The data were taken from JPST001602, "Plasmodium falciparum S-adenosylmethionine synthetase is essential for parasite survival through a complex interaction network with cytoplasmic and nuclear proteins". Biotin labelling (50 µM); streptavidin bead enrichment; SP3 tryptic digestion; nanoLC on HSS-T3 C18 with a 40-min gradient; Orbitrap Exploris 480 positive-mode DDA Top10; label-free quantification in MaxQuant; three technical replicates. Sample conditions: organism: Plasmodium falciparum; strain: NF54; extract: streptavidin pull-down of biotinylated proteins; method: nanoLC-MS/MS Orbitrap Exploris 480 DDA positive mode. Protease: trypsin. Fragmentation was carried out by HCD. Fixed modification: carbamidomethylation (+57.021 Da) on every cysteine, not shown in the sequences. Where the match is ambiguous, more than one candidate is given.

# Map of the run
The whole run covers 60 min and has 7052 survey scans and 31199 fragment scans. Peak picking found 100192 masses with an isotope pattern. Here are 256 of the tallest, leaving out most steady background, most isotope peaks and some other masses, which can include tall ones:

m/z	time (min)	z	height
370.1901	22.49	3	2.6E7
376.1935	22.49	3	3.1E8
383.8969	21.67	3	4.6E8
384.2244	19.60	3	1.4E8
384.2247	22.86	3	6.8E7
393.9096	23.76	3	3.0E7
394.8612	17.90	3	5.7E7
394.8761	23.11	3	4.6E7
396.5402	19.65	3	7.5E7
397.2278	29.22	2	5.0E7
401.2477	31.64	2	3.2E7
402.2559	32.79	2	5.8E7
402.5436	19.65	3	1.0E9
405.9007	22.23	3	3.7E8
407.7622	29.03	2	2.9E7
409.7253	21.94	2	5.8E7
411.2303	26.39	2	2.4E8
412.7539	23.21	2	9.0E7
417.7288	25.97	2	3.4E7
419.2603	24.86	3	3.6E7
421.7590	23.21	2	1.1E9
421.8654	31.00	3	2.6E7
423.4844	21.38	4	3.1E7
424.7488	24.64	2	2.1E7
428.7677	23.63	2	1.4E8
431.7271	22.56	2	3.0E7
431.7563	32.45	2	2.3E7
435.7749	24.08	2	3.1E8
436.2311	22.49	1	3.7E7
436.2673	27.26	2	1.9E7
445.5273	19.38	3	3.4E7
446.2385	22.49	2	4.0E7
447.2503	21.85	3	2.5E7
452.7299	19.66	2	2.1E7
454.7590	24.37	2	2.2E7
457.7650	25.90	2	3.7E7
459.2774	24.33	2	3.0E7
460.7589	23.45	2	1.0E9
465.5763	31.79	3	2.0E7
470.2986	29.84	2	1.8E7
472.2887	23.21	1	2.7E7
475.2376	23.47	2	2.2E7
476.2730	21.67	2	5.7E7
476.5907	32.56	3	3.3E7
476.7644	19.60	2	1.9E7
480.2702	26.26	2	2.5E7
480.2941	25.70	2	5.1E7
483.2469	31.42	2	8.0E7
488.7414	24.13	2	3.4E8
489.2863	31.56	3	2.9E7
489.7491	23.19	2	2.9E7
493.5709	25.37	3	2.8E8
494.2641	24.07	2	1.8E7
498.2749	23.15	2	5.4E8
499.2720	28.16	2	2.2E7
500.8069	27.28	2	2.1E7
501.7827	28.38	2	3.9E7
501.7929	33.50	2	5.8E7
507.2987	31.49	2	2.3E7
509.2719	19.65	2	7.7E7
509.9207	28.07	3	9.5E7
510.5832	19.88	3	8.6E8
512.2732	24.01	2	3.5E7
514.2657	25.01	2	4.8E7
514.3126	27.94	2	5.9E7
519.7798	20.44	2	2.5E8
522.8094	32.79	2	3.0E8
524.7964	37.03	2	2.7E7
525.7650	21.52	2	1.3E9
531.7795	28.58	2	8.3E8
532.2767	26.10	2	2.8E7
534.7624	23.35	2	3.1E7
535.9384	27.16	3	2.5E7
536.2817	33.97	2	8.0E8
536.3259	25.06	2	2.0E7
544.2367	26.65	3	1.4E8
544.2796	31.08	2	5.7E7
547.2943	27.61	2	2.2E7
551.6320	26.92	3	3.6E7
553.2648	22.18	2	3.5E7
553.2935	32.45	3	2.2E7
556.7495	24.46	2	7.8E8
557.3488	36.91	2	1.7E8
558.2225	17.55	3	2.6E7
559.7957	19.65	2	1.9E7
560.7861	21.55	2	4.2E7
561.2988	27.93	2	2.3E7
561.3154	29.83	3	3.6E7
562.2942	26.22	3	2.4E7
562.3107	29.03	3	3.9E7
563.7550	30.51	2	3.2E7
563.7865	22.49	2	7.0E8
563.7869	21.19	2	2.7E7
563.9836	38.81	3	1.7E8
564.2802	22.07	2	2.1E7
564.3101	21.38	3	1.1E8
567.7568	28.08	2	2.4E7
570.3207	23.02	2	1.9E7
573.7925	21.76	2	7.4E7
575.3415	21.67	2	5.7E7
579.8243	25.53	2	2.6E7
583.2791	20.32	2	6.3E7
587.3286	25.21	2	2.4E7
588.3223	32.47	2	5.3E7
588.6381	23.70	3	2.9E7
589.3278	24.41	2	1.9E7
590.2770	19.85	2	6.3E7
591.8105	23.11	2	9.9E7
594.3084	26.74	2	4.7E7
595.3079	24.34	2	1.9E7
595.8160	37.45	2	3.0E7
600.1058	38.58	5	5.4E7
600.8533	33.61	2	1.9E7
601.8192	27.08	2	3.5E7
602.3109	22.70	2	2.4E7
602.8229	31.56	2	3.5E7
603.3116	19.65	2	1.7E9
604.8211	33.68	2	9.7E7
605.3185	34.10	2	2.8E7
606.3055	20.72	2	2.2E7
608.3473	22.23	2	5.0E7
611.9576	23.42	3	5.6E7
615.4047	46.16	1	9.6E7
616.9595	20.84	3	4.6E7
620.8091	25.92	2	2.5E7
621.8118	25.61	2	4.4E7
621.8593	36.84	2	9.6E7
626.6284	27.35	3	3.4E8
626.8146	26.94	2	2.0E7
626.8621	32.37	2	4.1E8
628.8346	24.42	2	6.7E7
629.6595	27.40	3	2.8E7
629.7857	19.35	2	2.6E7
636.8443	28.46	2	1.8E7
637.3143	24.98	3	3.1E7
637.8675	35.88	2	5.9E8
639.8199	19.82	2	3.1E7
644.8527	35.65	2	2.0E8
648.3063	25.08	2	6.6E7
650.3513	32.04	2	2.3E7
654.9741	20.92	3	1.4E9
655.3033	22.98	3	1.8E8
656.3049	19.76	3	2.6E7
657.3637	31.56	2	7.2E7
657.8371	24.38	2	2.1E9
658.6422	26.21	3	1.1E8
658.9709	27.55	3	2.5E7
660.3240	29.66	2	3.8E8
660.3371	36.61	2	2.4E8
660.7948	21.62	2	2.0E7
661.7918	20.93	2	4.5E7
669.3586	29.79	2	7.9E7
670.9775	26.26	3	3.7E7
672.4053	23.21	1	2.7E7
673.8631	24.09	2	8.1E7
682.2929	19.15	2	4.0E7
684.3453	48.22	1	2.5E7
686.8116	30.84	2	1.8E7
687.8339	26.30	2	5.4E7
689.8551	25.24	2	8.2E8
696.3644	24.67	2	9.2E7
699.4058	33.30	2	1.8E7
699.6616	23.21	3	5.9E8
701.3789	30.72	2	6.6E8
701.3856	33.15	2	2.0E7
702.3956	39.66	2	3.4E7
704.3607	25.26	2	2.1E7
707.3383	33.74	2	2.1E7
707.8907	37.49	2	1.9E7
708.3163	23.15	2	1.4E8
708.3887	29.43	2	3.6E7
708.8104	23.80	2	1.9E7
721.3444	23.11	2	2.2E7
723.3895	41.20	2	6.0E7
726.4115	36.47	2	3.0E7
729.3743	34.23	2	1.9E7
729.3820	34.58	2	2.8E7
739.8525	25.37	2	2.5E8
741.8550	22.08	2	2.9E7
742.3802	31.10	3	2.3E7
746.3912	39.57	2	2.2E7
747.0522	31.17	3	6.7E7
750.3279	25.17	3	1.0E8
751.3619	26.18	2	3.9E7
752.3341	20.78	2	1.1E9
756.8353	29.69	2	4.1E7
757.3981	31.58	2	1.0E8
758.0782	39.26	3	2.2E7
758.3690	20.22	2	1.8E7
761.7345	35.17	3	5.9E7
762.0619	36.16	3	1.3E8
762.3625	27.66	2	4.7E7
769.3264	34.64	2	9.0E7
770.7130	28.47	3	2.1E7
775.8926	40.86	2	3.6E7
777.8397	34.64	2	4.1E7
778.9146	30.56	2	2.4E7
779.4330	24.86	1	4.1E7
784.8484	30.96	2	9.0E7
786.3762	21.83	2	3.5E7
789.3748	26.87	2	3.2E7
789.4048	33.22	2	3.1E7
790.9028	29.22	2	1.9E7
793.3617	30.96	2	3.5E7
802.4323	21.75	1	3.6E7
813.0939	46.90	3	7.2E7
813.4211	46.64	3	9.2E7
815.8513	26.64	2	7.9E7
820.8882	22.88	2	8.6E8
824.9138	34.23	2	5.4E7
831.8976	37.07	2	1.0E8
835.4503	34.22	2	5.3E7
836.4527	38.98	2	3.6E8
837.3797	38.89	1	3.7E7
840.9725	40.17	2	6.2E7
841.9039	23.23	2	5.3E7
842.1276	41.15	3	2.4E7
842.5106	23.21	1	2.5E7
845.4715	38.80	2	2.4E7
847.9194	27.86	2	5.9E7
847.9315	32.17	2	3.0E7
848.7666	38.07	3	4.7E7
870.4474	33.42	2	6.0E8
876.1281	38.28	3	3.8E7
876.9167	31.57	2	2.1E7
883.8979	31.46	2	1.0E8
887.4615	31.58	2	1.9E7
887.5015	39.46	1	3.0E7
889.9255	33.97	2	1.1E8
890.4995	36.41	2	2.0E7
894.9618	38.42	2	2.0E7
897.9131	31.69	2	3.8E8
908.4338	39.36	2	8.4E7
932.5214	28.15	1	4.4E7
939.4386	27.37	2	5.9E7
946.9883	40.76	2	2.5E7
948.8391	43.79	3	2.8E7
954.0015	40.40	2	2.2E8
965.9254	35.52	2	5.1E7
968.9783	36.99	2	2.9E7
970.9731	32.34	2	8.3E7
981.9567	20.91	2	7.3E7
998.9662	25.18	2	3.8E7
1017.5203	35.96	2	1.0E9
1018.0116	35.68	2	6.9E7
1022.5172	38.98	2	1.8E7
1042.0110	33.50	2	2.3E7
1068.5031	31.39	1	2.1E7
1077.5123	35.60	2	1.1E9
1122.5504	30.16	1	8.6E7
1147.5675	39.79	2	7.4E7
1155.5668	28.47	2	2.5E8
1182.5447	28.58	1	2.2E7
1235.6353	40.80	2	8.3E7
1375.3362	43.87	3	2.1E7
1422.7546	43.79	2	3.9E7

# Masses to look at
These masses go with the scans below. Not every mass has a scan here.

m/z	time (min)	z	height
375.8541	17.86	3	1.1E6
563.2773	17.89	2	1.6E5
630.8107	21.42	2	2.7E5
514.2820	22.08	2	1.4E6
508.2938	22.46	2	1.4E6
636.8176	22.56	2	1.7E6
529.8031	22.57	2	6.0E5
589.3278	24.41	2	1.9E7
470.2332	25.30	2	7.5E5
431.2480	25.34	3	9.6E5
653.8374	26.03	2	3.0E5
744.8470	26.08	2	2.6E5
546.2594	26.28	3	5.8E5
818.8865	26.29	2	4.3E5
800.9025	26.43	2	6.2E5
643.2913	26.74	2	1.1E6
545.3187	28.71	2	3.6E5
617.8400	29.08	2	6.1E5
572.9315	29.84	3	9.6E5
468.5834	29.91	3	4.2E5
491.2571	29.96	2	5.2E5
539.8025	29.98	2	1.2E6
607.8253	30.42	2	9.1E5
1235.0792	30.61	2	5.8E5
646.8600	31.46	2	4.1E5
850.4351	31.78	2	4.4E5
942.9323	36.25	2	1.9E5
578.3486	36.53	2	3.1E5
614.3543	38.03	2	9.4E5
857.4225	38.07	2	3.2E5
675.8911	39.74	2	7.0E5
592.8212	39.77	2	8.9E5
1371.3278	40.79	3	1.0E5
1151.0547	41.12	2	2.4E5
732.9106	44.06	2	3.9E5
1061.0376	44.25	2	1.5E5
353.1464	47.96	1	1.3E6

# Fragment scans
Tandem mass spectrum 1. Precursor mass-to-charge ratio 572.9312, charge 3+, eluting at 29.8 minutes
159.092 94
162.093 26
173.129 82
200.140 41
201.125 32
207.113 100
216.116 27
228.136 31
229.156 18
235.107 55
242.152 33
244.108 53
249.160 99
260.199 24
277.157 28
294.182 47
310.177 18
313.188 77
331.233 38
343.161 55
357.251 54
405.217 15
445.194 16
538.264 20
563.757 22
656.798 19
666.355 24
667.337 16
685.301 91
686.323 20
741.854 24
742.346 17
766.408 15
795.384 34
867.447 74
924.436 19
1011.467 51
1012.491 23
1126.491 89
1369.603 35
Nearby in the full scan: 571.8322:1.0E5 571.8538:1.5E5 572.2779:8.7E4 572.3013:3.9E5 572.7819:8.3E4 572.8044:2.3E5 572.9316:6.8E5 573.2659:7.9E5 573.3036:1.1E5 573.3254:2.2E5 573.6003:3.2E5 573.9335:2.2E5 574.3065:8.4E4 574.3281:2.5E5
Marked peaks: 294.182 is y2 +FK; 538.264 is y4 +DE; 666.355 is y5 +K; 795.384 is y6 +E; 924.436 is y7 +E; 1011.467 is y8 +S; 1126.491 is y9 +D; 563.757 is y9^2; 656.798 is y10^2 +W; 1369.603 is y11 +G; 685.301 is y11^2; 741.854 is y12^2 +I; 235.107 is b2 +FS; 405.217 is b4 +IG; 277.157 is y2-NH3; 207.113 is a2; 173.129 is internal SI-CO; 201.125 is internal SI; 216.116 is internal GW-CO; 244.108 is internal GW; 159.092 is Imm-W
Putative peptide: FSIGWDSEEKDEFK, probability 99%

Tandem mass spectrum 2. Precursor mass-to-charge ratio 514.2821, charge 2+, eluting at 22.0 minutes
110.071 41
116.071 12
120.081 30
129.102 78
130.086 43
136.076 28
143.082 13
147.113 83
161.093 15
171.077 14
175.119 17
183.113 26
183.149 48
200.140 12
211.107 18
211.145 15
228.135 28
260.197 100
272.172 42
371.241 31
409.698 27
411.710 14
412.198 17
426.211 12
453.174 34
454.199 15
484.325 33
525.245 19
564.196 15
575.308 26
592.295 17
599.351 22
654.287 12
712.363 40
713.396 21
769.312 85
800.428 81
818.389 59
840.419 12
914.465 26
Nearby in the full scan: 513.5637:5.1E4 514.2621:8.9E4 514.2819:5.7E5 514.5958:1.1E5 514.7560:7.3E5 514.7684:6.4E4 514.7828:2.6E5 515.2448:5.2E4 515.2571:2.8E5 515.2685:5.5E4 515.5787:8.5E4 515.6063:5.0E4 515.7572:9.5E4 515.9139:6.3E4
Marked peaks: 175.119 is y1 +R; 272.172 is y2 +P; 371.241 is y3 +V; 484.325 is y4 +I; 599.351 is y5 +D; 713.396 is y6 +N; 800.428 is y7 +S; 914.465 is y8 +N; 228.135 is b2 +LN; 211.107 is b2-NH3; 200.140 is a2
Putative peptide: LNSNDIVPR, probability 99%

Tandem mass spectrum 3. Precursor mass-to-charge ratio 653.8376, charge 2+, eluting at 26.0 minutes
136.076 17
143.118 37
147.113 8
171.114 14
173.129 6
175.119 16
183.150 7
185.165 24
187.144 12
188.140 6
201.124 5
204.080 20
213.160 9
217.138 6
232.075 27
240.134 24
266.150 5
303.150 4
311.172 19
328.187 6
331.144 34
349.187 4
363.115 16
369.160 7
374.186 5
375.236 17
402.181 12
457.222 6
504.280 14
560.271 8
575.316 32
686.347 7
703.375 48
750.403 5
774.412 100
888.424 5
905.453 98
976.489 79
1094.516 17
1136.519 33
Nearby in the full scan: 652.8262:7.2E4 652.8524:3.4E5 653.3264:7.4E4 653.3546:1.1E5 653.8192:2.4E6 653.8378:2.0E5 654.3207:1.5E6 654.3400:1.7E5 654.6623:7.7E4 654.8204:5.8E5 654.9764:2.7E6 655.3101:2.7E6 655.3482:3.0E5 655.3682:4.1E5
Marked peaks: 147.113 is y1 +K; 1094.516 is y9; 213.160 is b2 +LV; 328.187 is b3 +D; 686.347 is y6-H2O; 185.165 is a2
Putative peptide: LVDFQNSLNEK, probability 90%

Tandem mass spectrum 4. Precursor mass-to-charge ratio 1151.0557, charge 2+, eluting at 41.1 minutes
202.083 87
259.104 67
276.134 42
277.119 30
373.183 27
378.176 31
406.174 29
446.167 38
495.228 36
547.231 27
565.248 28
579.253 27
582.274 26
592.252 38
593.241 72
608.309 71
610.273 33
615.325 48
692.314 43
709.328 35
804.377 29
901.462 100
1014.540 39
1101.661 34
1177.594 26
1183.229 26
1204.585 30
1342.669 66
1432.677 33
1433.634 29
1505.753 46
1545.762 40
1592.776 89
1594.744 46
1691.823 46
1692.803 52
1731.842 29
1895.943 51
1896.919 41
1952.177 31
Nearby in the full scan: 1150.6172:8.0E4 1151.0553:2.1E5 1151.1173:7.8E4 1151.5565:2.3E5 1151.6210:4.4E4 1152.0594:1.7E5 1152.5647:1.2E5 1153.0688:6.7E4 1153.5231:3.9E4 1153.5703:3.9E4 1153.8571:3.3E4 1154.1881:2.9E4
Marked peaks: 615.325 is y5; 901.462 is y8 +SAQ; 1014.540 is y9 +I; 1342.669 is y12 +DNV; 1505.753 is y13 +Y; 1592.776 is y14 +S; 1691.823 is y15 +V; 1895.943 is y17 +GF; 202.083 is b2 +NS; 259.104 is b3 +G; 406.174 is b4 +F; 610.273 is b6 +GF; 709.328 is b7 +V; 276.134 is y2-H2O; 277.119 is y2-NH3; 446.167 is b5-NH3; 592.252 is b6-H2O; 593.241 is b6-NH3; 692.314 is b7-NH3; 378.176 is a4
Putative peptide: NSGFGFVSYDNVISAQHAIQF, probability 99%

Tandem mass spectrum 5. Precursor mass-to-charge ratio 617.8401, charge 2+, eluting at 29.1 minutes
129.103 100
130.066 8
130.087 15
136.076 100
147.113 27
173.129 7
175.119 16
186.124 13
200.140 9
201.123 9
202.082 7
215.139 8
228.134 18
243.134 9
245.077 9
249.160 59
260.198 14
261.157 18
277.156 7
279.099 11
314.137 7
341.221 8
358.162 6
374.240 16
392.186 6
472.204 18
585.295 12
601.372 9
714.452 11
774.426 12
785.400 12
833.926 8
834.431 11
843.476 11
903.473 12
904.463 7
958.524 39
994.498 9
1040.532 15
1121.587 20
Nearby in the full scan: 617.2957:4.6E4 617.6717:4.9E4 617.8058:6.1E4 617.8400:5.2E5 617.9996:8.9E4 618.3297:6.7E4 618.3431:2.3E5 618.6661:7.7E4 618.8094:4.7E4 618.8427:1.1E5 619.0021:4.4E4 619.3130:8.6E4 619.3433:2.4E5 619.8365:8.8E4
Marked peaks: -
Putative peptide: unassigned

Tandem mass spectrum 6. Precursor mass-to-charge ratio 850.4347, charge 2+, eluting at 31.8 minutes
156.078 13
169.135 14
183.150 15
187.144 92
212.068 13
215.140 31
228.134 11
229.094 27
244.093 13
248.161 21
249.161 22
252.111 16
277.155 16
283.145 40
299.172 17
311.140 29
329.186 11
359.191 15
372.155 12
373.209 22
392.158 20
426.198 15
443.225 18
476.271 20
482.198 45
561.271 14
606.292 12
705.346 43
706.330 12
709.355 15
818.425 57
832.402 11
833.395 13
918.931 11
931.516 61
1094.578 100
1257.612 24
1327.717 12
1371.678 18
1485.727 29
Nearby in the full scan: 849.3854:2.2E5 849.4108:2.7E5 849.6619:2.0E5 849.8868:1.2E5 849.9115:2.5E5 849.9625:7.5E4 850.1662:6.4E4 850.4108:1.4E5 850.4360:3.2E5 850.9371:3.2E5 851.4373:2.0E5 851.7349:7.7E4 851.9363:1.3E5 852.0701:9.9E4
Marked peaks: 248.161 is y2 +TK; 476.271 is y4 +VE; 705.346 is y6 +ND; 818.425 is y7 +L; 931.516 is y8 +L; 1094.578 is y9 +Y; 1371.678 is y11 +NY; 1485.727 is y12 +N; 215.140 is b2 +TL; 329.186 is b3 +N; 443.225 is b4 +N; 606.292 is b5 +Y; 359.191 is y3-H2O; 426.198 is b4-NH3; 187.144 is a2; 228.134 is internal LN; 229.094 is internal NN; 249.161 is internal YL-CO; 277.155 is internal YL; 392.158 is internal NNY
Putative peptide: TLNNYYLLNDVETK, probability 99%

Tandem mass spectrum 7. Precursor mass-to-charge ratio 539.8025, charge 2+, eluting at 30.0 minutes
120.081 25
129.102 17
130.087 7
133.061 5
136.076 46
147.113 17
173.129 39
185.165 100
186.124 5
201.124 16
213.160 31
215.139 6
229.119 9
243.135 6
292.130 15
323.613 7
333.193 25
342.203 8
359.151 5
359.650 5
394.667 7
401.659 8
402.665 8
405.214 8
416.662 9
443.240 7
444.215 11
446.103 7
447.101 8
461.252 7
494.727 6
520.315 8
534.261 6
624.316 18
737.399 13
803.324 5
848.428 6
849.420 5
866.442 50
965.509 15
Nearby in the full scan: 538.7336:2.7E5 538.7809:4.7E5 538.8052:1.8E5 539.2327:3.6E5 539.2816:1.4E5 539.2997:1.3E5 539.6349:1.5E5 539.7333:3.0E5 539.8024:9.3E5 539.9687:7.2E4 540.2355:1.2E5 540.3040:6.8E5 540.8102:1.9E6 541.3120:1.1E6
Marked peaks: 147.113 is y1 +K; 333.193 is y2 +W; 461.252 is y3 +Q; 624.316 is y4 +Y; 737.399 is y5 +I; 866.442 is y6 +E; 965.509 is y7 +V; 213.160 is b2 +IV; 342.203 is b3 +E; 129.102 is y1-H2O; 130.087 is y1-NH3; 443.240 is y3-H2O; 848.428 is y6-H2O; 849.420 is y6-NH3; 185.165 is a2; 201.124 is internal VE-CO; 215.139 is internal EI-CO; 229.119 is internal VE; 243.135 is internal EI; 292.130 is internal YQ; 405.214 is internal IYQ; 534.261 is internal EIYQ; 136.076 is Imm-Y
Putative peptide: IVEIYQWK, probability 99%

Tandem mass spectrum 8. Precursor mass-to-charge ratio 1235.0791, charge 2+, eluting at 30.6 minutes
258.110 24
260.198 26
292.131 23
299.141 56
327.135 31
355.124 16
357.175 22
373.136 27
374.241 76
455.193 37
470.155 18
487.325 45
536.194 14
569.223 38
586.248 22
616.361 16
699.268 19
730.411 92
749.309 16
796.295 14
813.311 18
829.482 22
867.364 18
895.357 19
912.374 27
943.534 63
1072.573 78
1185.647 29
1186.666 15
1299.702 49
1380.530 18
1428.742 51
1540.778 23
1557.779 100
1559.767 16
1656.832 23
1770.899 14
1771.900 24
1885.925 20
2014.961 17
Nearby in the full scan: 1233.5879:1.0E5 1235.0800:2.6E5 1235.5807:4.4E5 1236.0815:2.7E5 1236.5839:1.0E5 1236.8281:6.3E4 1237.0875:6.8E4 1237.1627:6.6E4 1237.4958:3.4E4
Marked peaks: 260.198 is y2 +IK; 374.241 is y3 +N; 487.325 is y4 +I; 616.361 is y5 +E; 730.411 is y6 +N; 829.482 is y7 +V; 943.534 is y8 +N; 1072.573 is y9 +E; 1185.647 is y10 +I; 1299.702 is y11 +N; 1428.742 is y12 +E; 1557.779 is y13 +E; 1656.832 is y14 +V; 1770.899 is y15 +N; 1885.925 is y16 +D; 2014.961 is y17 +E; 327.135 is b2 +YY; 455.193 is b3 +Q; 699.268 is b5 +ED; 813.311 is b6 +N; 912.374 is b7 +V; 1540.778 is y13-NH3; 895.357 is b7-NH3; 299.141 is a2; 258.110 is internal QE; 292.131 is internal YQ; 355.124 is internal QED-H2O; 357.175 is internal ENI; 373.136 is internal QED; 1771.900 is y15 M+1
Putative peptide: YYQEDNVEENIENVNEINIK, probability 99%

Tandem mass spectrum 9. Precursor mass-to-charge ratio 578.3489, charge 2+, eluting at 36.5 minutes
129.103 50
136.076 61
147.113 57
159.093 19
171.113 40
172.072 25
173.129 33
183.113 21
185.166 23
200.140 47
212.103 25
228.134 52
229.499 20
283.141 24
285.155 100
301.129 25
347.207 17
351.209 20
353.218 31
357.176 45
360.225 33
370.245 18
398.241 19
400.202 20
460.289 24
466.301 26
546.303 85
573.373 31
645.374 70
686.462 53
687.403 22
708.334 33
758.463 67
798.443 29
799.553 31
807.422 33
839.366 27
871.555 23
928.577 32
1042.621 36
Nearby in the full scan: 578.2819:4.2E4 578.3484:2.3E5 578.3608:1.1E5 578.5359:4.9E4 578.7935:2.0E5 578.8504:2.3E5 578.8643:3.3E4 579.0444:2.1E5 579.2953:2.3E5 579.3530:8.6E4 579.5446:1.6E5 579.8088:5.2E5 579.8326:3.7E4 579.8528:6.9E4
Marked peaks: 147.113 is y1 +K; 360.225 is y3 +NV; 546.303 is y4 +W; 645.374 is y5 +V; 758.463 is y6 +L; 871.555 is y7 +L; 1042.621 is y9 +GN; 171.113 is b2 +LG; 285.155 is b3 +N; 398.241 is b4 +L; 129.103 is y1-H2O; 370.245 is a4; 400.202 is internal VWN; 159.093 is Imm-W
Putative peptide: LGNLLVWNVK, probability 99%

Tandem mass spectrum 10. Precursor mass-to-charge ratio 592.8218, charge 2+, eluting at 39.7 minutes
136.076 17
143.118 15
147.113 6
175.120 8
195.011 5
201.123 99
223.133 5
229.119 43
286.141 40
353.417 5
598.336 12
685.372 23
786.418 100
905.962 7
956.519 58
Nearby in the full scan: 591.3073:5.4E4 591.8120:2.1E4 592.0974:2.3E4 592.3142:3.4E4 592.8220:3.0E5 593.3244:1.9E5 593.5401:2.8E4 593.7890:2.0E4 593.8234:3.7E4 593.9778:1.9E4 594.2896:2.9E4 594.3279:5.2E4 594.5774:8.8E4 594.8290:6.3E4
Marked peaks: 175.120 is y1 +R; 598.336 is y4 +YLF; 685.372 is y5 +S; 786.418 is y6 +T; 956.519 is y8 +GI; 229.119 is b2 +DL; 286.141 is b3 +G; 201.123 is a2; 136.076 is Imm-Y
Putative peptide: DLGITSYLFR, probability 99%

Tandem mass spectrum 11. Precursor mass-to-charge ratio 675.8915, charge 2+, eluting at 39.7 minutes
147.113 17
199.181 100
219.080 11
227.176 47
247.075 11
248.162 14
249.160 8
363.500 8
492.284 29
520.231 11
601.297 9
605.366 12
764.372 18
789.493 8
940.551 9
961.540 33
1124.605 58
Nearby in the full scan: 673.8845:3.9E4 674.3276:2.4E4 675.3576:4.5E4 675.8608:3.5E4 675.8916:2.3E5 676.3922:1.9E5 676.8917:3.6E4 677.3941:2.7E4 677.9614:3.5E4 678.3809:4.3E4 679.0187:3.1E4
Marked peaks: 147.113 is y1 +K; 248.162 is y2 +T; 492.284 is y4 +MI; 605.366 is y5 +I; 789.493 is y7 +AL; 961.540 is y9 +GD; 1124.605 is y10 +Y; 227.176 is b2 +LL; 199.181 is a2
Putative peptide: LLYGDALIMITK, probability 99%

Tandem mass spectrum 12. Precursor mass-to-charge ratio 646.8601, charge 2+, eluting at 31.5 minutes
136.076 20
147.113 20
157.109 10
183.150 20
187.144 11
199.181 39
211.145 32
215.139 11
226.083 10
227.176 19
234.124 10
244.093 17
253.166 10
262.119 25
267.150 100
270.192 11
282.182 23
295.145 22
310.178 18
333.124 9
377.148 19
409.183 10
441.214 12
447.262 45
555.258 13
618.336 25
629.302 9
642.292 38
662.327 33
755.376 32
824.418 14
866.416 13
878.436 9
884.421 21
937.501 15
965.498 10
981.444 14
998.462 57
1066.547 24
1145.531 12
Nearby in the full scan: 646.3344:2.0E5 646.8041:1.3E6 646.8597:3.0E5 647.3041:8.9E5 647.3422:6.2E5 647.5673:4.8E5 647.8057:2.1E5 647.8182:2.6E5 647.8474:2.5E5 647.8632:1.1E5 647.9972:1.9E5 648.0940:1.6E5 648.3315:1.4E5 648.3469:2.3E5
Marked peaks: 147.113 is y1 +K; 824.418 is y7; 937.501 is y8 +L; 1066.547 is y9 +E; 227.176 is b2 +LL; 199.181 is a2
Putative peptide: LLELNSSLEFK, probability 90%

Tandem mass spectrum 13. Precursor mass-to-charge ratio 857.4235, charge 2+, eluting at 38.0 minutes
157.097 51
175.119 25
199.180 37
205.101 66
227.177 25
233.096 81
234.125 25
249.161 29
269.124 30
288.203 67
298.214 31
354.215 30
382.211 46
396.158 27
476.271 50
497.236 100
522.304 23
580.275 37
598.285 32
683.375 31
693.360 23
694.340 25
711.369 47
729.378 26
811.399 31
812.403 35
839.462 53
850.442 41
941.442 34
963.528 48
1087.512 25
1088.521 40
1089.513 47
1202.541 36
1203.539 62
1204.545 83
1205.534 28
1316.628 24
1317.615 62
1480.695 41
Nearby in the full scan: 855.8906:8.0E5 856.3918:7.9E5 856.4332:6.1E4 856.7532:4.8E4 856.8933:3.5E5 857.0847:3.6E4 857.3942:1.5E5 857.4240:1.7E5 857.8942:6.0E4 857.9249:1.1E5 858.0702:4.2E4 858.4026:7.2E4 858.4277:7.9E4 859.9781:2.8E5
Marked peaks: 175.119 is y1 +R; 288.203 is y2 +I; 850.442 is y7; 963.528 is y8 +I; 234.125 is a2
Putative peptide: NFNNNFINYIGDIR, probability 90%
Probably co-isolated: TMYLDFESSDIFSR/2 at m/z 855.89, with 233.096 is b2; 396.158 is b3; 522.304 is y4; 811.399 is y7; 1087.512 is y9

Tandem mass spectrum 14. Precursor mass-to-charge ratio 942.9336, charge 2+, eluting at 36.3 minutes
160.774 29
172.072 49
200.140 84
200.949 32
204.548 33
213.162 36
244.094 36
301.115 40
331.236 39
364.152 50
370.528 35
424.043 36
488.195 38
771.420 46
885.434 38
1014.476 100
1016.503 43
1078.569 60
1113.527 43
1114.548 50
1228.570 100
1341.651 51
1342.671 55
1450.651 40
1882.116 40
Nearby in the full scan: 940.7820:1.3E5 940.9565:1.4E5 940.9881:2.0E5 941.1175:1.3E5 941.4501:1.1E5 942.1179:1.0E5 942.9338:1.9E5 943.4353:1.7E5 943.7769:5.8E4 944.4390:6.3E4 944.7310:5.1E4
Marked peaks: 331.236 is y3 +AIK; 885.434 is y7; 1014.476 is y8 +E; 1113.527 is y9 +V; 1228.570 is y10 +D; 1341.651 is y11 +L; 172.072 is b2 +GN; 301.115 is b3 +E; 364.152 is internal YEA
Putative peptide: GNENELDVEDFYEAIK, probability 99%

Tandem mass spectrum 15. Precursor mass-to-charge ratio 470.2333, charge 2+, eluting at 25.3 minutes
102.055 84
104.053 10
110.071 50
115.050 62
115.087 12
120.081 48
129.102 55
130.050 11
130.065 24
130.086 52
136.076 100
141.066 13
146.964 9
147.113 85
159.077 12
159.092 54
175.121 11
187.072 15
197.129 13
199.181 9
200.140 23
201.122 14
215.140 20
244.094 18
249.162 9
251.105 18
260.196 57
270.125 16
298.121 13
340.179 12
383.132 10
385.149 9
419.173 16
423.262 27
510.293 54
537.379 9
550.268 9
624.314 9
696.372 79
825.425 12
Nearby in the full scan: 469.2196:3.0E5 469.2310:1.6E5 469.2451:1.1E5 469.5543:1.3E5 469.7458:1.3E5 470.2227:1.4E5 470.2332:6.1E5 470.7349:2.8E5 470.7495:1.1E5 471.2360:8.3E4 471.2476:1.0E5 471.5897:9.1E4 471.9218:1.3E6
Marked peaks: 147.113 is y1 +K; 260.196 is y2 +L; 423.262 is y3 +Y; 510.293 is y4 +S; 696.372 is y5 +W; 825.425 is y6 +E; 115.050 is b2 +GG; 244.094 is b3 +E; 129.102 is y1-H2O; 130.086 is y1-NH3; 340.179 is y5-NH3^2; 159.077 is internal GE-CO; 187.072 is internal GE; 251.105 is internal SY; 550.268 is internal WSYL; 102.055 is Imm-E; 136.076 is Imm-Y; 159.092 is Imm-W
Putative peptide: GGEWSYLK, probability 95%

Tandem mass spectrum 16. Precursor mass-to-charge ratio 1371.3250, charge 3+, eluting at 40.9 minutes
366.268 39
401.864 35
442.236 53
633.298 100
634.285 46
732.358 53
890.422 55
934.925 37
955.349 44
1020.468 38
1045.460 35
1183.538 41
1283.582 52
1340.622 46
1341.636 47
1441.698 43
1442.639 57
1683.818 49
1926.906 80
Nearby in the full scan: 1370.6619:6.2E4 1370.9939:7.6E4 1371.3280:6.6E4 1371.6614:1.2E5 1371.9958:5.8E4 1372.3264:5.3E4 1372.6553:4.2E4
Marked peaks: -
Putative peptide: unassigned

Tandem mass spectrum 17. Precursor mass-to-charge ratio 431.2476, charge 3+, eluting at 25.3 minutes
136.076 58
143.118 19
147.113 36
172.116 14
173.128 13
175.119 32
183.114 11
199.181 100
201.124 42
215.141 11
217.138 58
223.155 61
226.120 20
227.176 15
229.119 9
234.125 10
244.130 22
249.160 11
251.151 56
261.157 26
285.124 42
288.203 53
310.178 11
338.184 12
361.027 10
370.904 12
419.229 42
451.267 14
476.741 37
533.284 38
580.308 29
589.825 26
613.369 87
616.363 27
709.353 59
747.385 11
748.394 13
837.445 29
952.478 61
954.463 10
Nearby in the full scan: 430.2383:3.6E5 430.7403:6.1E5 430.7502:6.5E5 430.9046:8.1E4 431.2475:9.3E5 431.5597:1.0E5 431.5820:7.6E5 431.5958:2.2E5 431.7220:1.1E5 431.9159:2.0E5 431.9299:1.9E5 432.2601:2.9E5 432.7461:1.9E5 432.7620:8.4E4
Marked peaks: 175.119 is y1 +R; 338.184 is y2 +Y; 451.267 is y3 +I; 580.308 is y4 +E; 709.353 is y5 +E; 837.445 is y6 +K; 419.229 is y6^2; 952.478 is y7 +D; 476.741 is y7^2; 533.284 is y8^2 +L; 589.825 is y9^2 +L; 227.176 is b2 +IL; 199.181 is a2; 201.124 is internal LD-CO; 229.119 is internal LD; 244.130 is internal DK; 136.076 is Imm-Y
Putative peptide: ILLDKEEIYR, probability 99%

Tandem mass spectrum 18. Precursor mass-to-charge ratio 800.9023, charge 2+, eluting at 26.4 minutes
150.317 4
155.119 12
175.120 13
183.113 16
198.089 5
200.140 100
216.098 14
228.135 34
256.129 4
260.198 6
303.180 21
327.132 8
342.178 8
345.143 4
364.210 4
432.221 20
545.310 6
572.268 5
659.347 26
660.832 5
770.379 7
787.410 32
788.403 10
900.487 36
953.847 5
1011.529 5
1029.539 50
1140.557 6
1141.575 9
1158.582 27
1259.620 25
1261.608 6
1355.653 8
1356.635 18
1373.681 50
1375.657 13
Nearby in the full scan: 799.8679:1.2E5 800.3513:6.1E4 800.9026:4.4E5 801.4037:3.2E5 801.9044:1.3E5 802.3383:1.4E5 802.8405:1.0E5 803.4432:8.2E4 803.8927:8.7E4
Marked peaks: 175.120 is y1 +R; 303.180 is y2 +Q; 432.221 is y3 +E; 545.310 is y4 +L; 659.347 is y5 +N; 787.410 is y6 +Q; 900.487 is y7 +L; 1029.539 is y8 +E; 1158.582 is y9 +E; 1259.620 is y10 +T; 1373.681 is y11 +N; 228.135 is b2 +NI; 342.178 is b3 +N; 572.268 is b5 +TE; 770.379 is y6-NH3; 1011.529 is y8-H2O; 1140.557 is y9-H2O; 1355.653 is y11-H2O; 1356.635 is y11-NH3; 200.140 is a2; 198.089 is internal NT-H2O; 216.098 is internal NT; 327.132 is internal NTE-H2O; 345.143 is internal NTE
Putative peptide: NINTEELQNLEQR, probability 99%

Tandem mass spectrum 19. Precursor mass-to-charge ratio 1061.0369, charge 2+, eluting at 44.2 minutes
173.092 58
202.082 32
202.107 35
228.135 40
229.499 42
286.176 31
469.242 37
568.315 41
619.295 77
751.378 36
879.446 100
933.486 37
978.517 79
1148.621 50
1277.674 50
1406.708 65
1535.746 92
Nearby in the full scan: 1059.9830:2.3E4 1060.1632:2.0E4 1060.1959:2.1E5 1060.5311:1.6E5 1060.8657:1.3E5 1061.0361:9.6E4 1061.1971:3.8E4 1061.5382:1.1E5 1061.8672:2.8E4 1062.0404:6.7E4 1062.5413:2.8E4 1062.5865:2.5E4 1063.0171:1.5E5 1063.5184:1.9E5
Marked peaks: 619.295 is y5; 879.446 is y7 +FI; 978.517 is y8 +V; 1148.621 is y10 +GI; 1277.674 is y11 +E; 1406.708 is y12 +E; 1535.746 is y13 +E; 173.092 is b2 +TA; 286.176 is b3 +I; 469.242 is b5-H2O; 568.315 is b6-H2O; 202.082 is internal NS; 228.135 is internal IN
Putative peptide: TAINSVEEEGIVFIDEIDK, probability 99%

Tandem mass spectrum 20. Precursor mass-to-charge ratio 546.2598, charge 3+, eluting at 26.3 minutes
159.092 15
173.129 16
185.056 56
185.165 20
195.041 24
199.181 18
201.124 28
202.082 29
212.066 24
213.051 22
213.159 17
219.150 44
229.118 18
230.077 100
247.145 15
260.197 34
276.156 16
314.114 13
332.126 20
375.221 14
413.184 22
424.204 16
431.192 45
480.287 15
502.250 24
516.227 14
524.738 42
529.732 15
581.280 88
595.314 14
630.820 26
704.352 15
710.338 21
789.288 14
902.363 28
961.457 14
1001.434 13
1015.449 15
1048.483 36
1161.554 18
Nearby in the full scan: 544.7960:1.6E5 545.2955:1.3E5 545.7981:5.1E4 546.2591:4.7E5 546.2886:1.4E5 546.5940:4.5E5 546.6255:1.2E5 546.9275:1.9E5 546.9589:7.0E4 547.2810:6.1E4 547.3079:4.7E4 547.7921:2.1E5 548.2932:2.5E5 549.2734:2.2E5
Marked peaks: 260.197 is y2 +IK; 480.287 is y4 +GY; 595.314 is y5 +D; 710.338 is y6 +D; 424.204 is y7^2 +H; 961.457 is y8 +N; 1048.483 is y9 +S; 524.738 is y9^2; 1161.554 is y10 +L; 581.280 is y10^2; 630.820 is y11^2 +V; 704.352 is y12^2 +F; 230.077 is b2 +DN; 516.227 is y9-NH3^2; 212.066 is b2-H2O; 213.051 is b2-NH3; 202.082 is a2; 173.129 is internal LS-CO; 185.165 is internal VL-CO; 201.124 is internal LS; 213.159 is internal VL; 219.150 is internal FV-CO; 247.145 is internal FV
Putative peptide: DNFVLSNHDDGYIK, probability 99%

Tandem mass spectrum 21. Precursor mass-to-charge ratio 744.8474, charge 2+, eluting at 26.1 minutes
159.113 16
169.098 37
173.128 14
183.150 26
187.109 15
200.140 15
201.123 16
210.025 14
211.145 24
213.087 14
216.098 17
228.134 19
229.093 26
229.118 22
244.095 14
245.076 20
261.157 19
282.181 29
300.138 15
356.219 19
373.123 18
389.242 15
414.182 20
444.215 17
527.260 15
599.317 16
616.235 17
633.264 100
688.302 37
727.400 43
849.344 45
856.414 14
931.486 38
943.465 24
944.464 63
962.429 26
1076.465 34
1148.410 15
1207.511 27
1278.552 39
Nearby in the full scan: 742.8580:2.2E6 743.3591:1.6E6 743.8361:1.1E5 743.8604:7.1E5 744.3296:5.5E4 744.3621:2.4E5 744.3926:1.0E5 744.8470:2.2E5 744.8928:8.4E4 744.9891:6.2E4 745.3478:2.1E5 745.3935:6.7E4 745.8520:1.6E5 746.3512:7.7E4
Marked peaks: 261.157 is y2 +NK; 633.264 is y5 +PCD; 849.344 is y7 +SE; 962.429 is y8 +L; 1076.465 is y9 +N; 1207.511 is y10 +M; 1278.552 is y11 +A; 688.302 is y12^2 +P; 211.145 is b2 +LP; 282.181 is b3 +A; 527.260 is b5 +MN; 856.414 is b8 +LSE; 616.235 is y5-NH3; 183.150 is a2; 169.098 is internal PA; 173.128 is internal LS-CO; 200.140 is internal NL-CO; 201.123 is internal LS; 228.134 is internal NL; 300.138 is internal PAM; 414.182 is internal PAMN
Putative peptide: LPAMNLSEPCDNK, probability 99%

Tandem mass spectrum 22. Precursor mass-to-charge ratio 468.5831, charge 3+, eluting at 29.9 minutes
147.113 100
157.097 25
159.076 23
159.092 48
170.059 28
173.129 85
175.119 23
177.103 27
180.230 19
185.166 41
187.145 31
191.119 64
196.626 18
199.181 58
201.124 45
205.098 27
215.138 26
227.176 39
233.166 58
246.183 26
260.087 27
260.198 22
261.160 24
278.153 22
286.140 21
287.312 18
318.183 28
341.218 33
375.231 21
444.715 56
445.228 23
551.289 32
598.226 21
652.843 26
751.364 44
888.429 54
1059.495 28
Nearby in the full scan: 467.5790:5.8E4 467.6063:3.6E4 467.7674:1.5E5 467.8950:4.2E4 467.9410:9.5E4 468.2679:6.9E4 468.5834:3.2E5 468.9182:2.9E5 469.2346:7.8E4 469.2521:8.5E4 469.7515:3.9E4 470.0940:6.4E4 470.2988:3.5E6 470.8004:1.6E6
Marked peaks: 147.113 is y1 +K; 246.183 is y2 +V; 375.231 is y3 +E; 751.364 is y6 +NFD; 888.429 is y7 +H; 444.715 is y7^2; 652.843 is y11^2; 157.097 is b2 +VG; 318.183 is b6-H2O^2
Putative peptide: VGFLVHNFDEVK, probability 99%

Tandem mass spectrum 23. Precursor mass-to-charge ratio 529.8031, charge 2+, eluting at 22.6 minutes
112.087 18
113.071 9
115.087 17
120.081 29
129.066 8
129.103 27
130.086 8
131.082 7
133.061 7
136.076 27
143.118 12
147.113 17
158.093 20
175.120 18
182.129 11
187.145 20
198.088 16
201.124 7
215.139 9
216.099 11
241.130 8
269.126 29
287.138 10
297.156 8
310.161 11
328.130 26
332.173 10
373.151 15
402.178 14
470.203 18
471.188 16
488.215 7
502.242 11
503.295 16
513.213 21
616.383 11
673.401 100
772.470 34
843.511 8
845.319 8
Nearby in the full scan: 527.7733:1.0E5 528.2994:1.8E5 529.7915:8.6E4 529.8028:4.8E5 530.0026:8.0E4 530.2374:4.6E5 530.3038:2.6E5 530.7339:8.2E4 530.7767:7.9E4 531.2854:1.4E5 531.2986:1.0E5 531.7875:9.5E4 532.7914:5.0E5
Marked peaks: 175.120 is y1 +R; 503.295 is y5; 616.383 is y6 +L; 673.401 is y7 +G; 772.470 is y8 +V; 843.511 is y9 +A; 129.066 is b2 +GA; 216.099 is b3 +S; 287.138 is b4 +A; 158.093 is y1-NH3; 198.088 is b3-H2O; 269.126 is b4-H2O; 187.145 is internal LT-CO; 215.139 is internal LT; 112.087 is Imm-R-NH3
Putative peptide: GASAVGLTAGVR, probability 99%

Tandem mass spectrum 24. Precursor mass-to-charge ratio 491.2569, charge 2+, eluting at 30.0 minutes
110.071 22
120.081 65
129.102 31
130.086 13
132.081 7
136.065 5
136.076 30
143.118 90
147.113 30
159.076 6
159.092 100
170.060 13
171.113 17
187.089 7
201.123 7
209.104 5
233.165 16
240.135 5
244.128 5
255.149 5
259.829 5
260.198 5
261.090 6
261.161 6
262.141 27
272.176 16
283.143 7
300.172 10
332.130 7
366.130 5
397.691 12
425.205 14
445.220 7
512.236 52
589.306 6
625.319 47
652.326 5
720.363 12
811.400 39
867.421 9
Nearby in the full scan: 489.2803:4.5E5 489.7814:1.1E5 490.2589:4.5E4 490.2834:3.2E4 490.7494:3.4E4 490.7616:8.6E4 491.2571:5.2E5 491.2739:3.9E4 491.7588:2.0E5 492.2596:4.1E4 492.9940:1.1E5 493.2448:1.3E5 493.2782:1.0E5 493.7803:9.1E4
Marked peaks: 147.113 is y1 +K; 262.141 is y2 +D; 425.205 is y3 +Y; 512.236 is y4 +S; 625.319 is y5 +L; 811.400 is y6 +W; 171.113 is b2 +GL; 129.102 is y1-H2O; 130.086 is y1-NH3; 244.128 is y2-H2O; 397.691 is y6-NH3^2; 143.118 is a2; 201.123 is internal LS; 272.176 is internal LW-CO; 300.172 is internal LW; 366.130 is internal SYD; 136.076 is Imm-Y; 159.092 is Imm-W
Putative peptide: GLWLSYDK, probability 99%

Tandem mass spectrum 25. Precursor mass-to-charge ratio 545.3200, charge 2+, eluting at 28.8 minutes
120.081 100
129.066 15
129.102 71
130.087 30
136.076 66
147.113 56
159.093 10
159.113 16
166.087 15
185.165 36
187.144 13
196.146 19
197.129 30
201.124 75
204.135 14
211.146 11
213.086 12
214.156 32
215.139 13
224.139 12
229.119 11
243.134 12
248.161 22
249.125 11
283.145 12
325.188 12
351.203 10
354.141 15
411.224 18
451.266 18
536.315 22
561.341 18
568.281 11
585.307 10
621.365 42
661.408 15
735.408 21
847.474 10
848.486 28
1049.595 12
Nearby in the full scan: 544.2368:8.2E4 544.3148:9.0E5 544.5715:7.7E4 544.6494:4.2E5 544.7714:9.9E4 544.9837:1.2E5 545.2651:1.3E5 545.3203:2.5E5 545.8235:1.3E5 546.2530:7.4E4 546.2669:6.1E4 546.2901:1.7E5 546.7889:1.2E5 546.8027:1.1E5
Marked peaks: 147.113 is y1 +K; 248.161 is y2 +T; 411.224 is y3 +Y; 621.365 is y5 +PL; 735.408 is y6 +N; 848.486 is y7 +I; 129.102 is y1-H2O; 130.087 is y1-NH3; 224.139 is b2-H2O; 451.266 is b4-H2O; 661.408 is b6-H2O; 214.156 is a2; 536.315 is precursor-H2O^2; 325.188 is internal INP; 136.076 is Imm-Y
Putative peptide: QLINPLYTK, probability 99%

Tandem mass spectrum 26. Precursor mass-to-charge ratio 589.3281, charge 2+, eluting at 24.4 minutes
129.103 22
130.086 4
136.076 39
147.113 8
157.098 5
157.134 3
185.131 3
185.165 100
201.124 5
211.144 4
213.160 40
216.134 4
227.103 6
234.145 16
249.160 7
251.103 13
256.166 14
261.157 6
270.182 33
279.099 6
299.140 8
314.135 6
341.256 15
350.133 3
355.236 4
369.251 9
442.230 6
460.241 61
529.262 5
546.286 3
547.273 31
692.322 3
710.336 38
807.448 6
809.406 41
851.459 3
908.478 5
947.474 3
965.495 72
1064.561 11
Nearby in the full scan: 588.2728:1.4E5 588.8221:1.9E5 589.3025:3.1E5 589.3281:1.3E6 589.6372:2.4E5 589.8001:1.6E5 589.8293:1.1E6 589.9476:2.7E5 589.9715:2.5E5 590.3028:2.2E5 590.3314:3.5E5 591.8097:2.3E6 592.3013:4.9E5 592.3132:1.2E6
Marked peaks: 147.113 is y1 +K; 234.145 is y2 +S; 460.241 is y4 +PE; 547.273 is y5 +S; 710.336 is y6 +Y; 809.406 is y7 +V; 908.478 is y8 +V; 965.495 is y9 +G; 1064.561 is y10 +V; 213.160 is b2 +IV; 270.182 is b3 +G; 369.251 is b4 +V; 129.103 is y1-H2O; 130.086 is y1-NH3; 216.134 is y2-H2O; 442.230 is y4-H2O; 529.262 is y5-H2O; 692.322 is y6-H2O; 185.165 is a2; 341.256 is a4; 157.098 is internal VG; 227.103 is internal PE; 251.103 is internal YS; 256.166 is internal VGV; 314.135 is internal SPE; 355.236 is internal VGVV; 136.076 is Imm-Y
Putative peptide: IVGVVYSPESK, probability 99%

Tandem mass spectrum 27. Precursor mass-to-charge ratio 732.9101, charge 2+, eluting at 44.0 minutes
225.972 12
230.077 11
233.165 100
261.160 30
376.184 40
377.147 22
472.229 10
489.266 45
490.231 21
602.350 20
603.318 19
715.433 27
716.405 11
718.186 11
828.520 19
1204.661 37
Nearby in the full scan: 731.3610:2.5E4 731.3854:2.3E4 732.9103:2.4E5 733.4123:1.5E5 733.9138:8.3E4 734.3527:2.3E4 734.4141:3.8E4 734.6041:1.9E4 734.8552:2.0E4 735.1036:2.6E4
Marked peaks: 376.184 is y3 +NDK; 489.266 is y4 +L; 602.350 is y5 +I; 715.433 is y6 +L; 828.520 is y7 +I; 1204.661 is y10 +NDF; 261.160 is b2 +FI; 490.231 is b4 +ND; 233.165 is a2; 230.077 is internal ND; 377.147 is internal NDF
Putative peptide: FINDFILILNDK, probability 99%

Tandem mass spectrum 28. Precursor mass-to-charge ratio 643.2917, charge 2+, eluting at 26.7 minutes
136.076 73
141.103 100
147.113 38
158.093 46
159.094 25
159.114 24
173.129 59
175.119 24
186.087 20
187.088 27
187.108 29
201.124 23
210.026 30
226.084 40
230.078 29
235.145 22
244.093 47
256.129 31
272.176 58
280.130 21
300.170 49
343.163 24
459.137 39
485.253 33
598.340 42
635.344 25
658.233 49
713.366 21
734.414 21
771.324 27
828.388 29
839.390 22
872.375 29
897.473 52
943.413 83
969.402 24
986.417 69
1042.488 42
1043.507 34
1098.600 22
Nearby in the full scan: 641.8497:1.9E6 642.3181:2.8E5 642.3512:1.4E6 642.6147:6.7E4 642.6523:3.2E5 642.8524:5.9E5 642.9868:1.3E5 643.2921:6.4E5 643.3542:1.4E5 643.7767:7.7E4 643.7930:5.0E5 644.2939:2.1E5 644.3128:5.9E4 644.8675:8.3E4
Marked peaks: 175.119 is y1 +R; 485.253 is y3 +YF; 598.340 is y4 +I; 713.366 is y5 +D; 828.388 is y6 +D; 943.413 is y7 +D; 1042.488 is y8 +V; 244.093 is b2 +EN; 343.163 is b3 +V; 158.093 is y1-NH3; 226.084 is b2-H2O; 136.076 is Imm-Y
Putative peptide: ENVDDDIYFR, probability 99%

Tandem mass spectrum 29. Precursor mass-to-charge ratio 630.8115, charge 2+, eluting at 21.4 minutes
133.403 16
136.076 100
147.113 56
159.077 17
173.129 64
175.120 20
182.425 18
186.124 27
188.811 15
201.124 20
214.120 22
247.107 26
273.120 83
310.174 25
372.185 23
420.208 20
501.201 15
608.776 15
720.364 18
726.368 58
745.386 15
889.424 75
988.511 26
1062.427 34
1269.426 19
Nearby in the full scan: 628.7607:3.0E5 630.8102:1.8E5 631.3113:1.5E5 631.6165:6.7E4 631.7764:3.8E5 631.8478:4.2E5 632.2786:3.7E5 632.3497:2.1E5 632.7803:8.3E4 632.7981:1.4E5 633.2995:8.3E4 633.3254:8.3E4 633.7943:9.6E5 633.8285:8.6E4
Marked peaks: 147.113 is y1 +K; 310.174 is y2 +Y; 726.368 is y6; 889.424 is y7 +Y; 988.511 is y8 +V; 159.077 is b2 +TG; 273.120 is b3 +N; 372.185 is b4 +V; 186.124 is internal NV-CO; 214.120 is internal NV; 136.076 is Imm-Y
Putative peptide: TGNVYSSEIYK, probability 99%

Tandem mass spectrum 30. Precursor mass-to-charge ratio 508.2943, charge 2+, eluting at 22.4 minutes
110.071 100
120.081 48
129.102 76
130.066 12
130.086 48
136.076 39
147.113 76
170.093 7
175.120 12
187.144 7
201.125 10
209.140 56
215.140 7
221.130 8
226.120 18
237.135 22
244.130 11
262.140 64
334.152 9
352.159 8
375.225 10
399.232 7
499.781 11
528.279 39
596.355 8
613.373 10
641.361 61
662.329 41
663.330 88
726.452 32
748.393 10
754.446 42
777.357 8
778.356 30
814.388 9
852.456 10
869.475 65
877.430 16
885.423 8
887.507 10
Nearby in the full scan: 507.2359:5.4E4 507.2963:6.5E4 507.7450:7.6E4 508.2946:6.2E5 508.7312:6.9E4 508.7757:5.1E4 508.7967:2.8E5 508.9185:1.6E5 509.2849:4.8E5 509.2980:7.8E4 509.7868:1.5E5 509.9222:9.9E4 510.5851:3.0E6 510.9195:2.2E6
Marked peaks: 147.113 is y1 +K; 262.140 is y2 +D; 375.225 is y3 +L; 399.232 is b3 +RLE; 528.279 is b4 +E; 641.361 is b5 +L; 754.446 is b6 +L; 869.475 is b7 +D; 129.102 is y1-H2O; 130.086 is y1-NH3; 244.130 is y2-H2O; 726.452 is a6; 499.781 is precursor-NH3^2
Putative peptide: RLEELLDK, probability 98%

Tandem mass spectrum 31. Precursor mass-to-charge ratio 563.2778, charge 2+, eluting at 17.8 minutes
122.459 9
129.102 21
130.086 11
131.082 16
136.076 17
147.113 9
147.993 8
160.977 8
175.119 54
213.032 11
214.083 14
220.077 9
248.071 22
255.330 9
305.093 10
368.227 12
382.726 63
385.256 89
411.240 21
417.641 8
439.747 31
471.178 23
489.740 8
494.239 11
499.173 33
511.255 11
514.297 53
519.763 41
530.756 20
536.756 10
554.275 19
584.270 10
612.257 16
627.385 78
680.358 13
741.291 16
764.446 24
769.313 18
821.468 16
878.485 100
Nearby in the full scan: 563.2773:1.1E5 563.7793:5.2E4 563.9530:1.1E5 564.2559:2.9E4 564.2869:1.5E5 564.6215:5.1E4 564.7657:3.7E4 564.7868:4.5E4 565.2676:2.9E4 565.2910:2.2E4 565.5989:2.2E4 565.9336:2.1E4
Marked peaks: 175.119 is y1 +R; 385.256 is y3 +PL; 514.297 is y4 +E; 627.385 is y5 +L; 764.446 is y6 +H; 382.726 is y6^2; 821.468 is y7 +G; 411.240 is y7^2; 878.485 is y8 +G; 439.747 is y8^2; 519.763 is y9^2 +C; 248.071 is b2 +SC; 305.093 is b3 +G; 499.173 is b5 +GH; 612.257 is b6 +L; 368.227 is y3-NH3; 511.255 is y9-NH3^2; 220.077 is a2; 471.178 is a5; 554.275 is precursor-H2O^2
Putative peptide: SCGGHLEPLR, probability 99%

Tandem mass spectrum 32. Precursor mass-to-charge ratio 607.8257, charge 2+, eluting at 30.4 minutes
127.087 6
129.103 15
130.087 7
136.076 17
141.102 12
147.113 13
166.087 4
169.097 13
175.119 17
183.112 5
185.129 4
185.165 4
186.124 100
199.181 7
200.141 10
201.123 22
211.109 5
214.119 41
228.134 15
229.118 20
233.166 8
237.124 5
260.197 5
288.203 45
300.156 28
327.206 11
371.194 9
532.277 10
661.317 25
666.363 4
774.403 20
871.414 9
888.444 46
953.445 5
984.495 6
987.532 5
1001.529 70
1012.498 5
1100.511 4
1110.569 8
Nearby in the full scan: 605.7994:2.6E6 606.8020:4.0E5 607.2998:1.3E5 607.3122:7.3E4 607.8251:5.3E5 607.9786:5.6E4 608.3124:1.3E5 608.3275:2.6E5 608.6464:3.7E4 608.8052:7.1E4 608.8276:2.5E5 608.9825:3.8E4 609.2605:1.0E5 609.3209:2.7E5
Marked peaks: 175.119 is y1 +R; 288.203 is y2 +I; 532.277 is y4 +ED; 661.317 is y5 +E; 774.403 is y6 +I; 888.444 is y7 +N; 1001.529 is y8 +L; 214.119 is b2 +NV; 327.206 is b3 +L; 871.414 is y7-NH3; 984.495 is y8-NH3; 186.124 is a2; 200.141 is internal LN-CO; 201.123 is internal DI-CO; 228.134 is internal LN; 229.118 is internal DI
Putative peptide: NVLNIEEDIR, probability 99%

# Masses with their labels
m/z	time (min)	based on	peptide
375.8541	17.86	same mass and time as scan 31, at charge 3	SCGGHLEPLR
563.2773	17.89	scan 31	SCGGHLEPLR
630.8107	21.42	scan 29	TGNVYSSEIYK
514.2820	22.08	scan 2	LNSNDIVPR
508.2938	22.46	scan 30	RLEELLDK
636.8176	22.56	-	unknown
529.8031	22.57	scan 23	GASAVGLTAGVR
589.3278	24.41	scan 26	IVGVVYSPESK
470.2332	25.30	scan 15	GGEWSYLK
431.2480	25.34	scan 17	ILLDKEEIYR
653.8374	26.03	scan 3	LVDFQNSLNEK
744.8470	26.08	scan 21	LPAMNLSEPCDNK
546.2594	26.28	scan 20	DNFVLSNHDDGYIK
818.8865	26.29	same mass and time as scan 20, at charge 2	DNFVLSNHDDGYIK
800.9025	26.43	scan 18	NINTEELQNLEQR
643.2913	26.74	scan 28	ENVDDDIYFR
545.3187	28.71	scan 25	QLINPLYTK
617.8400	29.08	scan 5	unknown
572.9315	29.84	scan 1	FSIGWDSEEKDEFK
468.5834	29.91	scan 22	VGFLVHNFDEVK
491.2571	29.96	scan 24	GLWLSYDK
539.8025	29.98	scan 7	IVEIYQWK
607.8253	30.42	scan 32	NVLNIEEDIR
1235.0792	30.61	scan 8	YYQEDNVEENIENVNEINIK
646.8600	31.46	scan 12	LLELNSSLEFK
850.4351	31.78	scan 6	TLNNYYLLNDVETK
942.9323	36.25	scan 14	GNENELDVEDFYEAIK
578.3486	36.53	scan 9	LGNLLVWNVK
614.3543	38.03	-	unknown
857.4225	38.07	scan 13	NFNNNFINYIGDIR
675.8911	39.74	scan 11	LLYGDALIMITK
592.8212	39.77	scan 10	DLGITSYLFR
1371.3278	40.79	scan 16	unknown
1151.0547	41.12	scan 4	NSGFGFVSYDNVISAQHAIQF
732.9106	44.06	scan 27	FINDFILILNDK
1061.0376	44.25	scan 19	TAINSVEEEGIVFIDEIDK
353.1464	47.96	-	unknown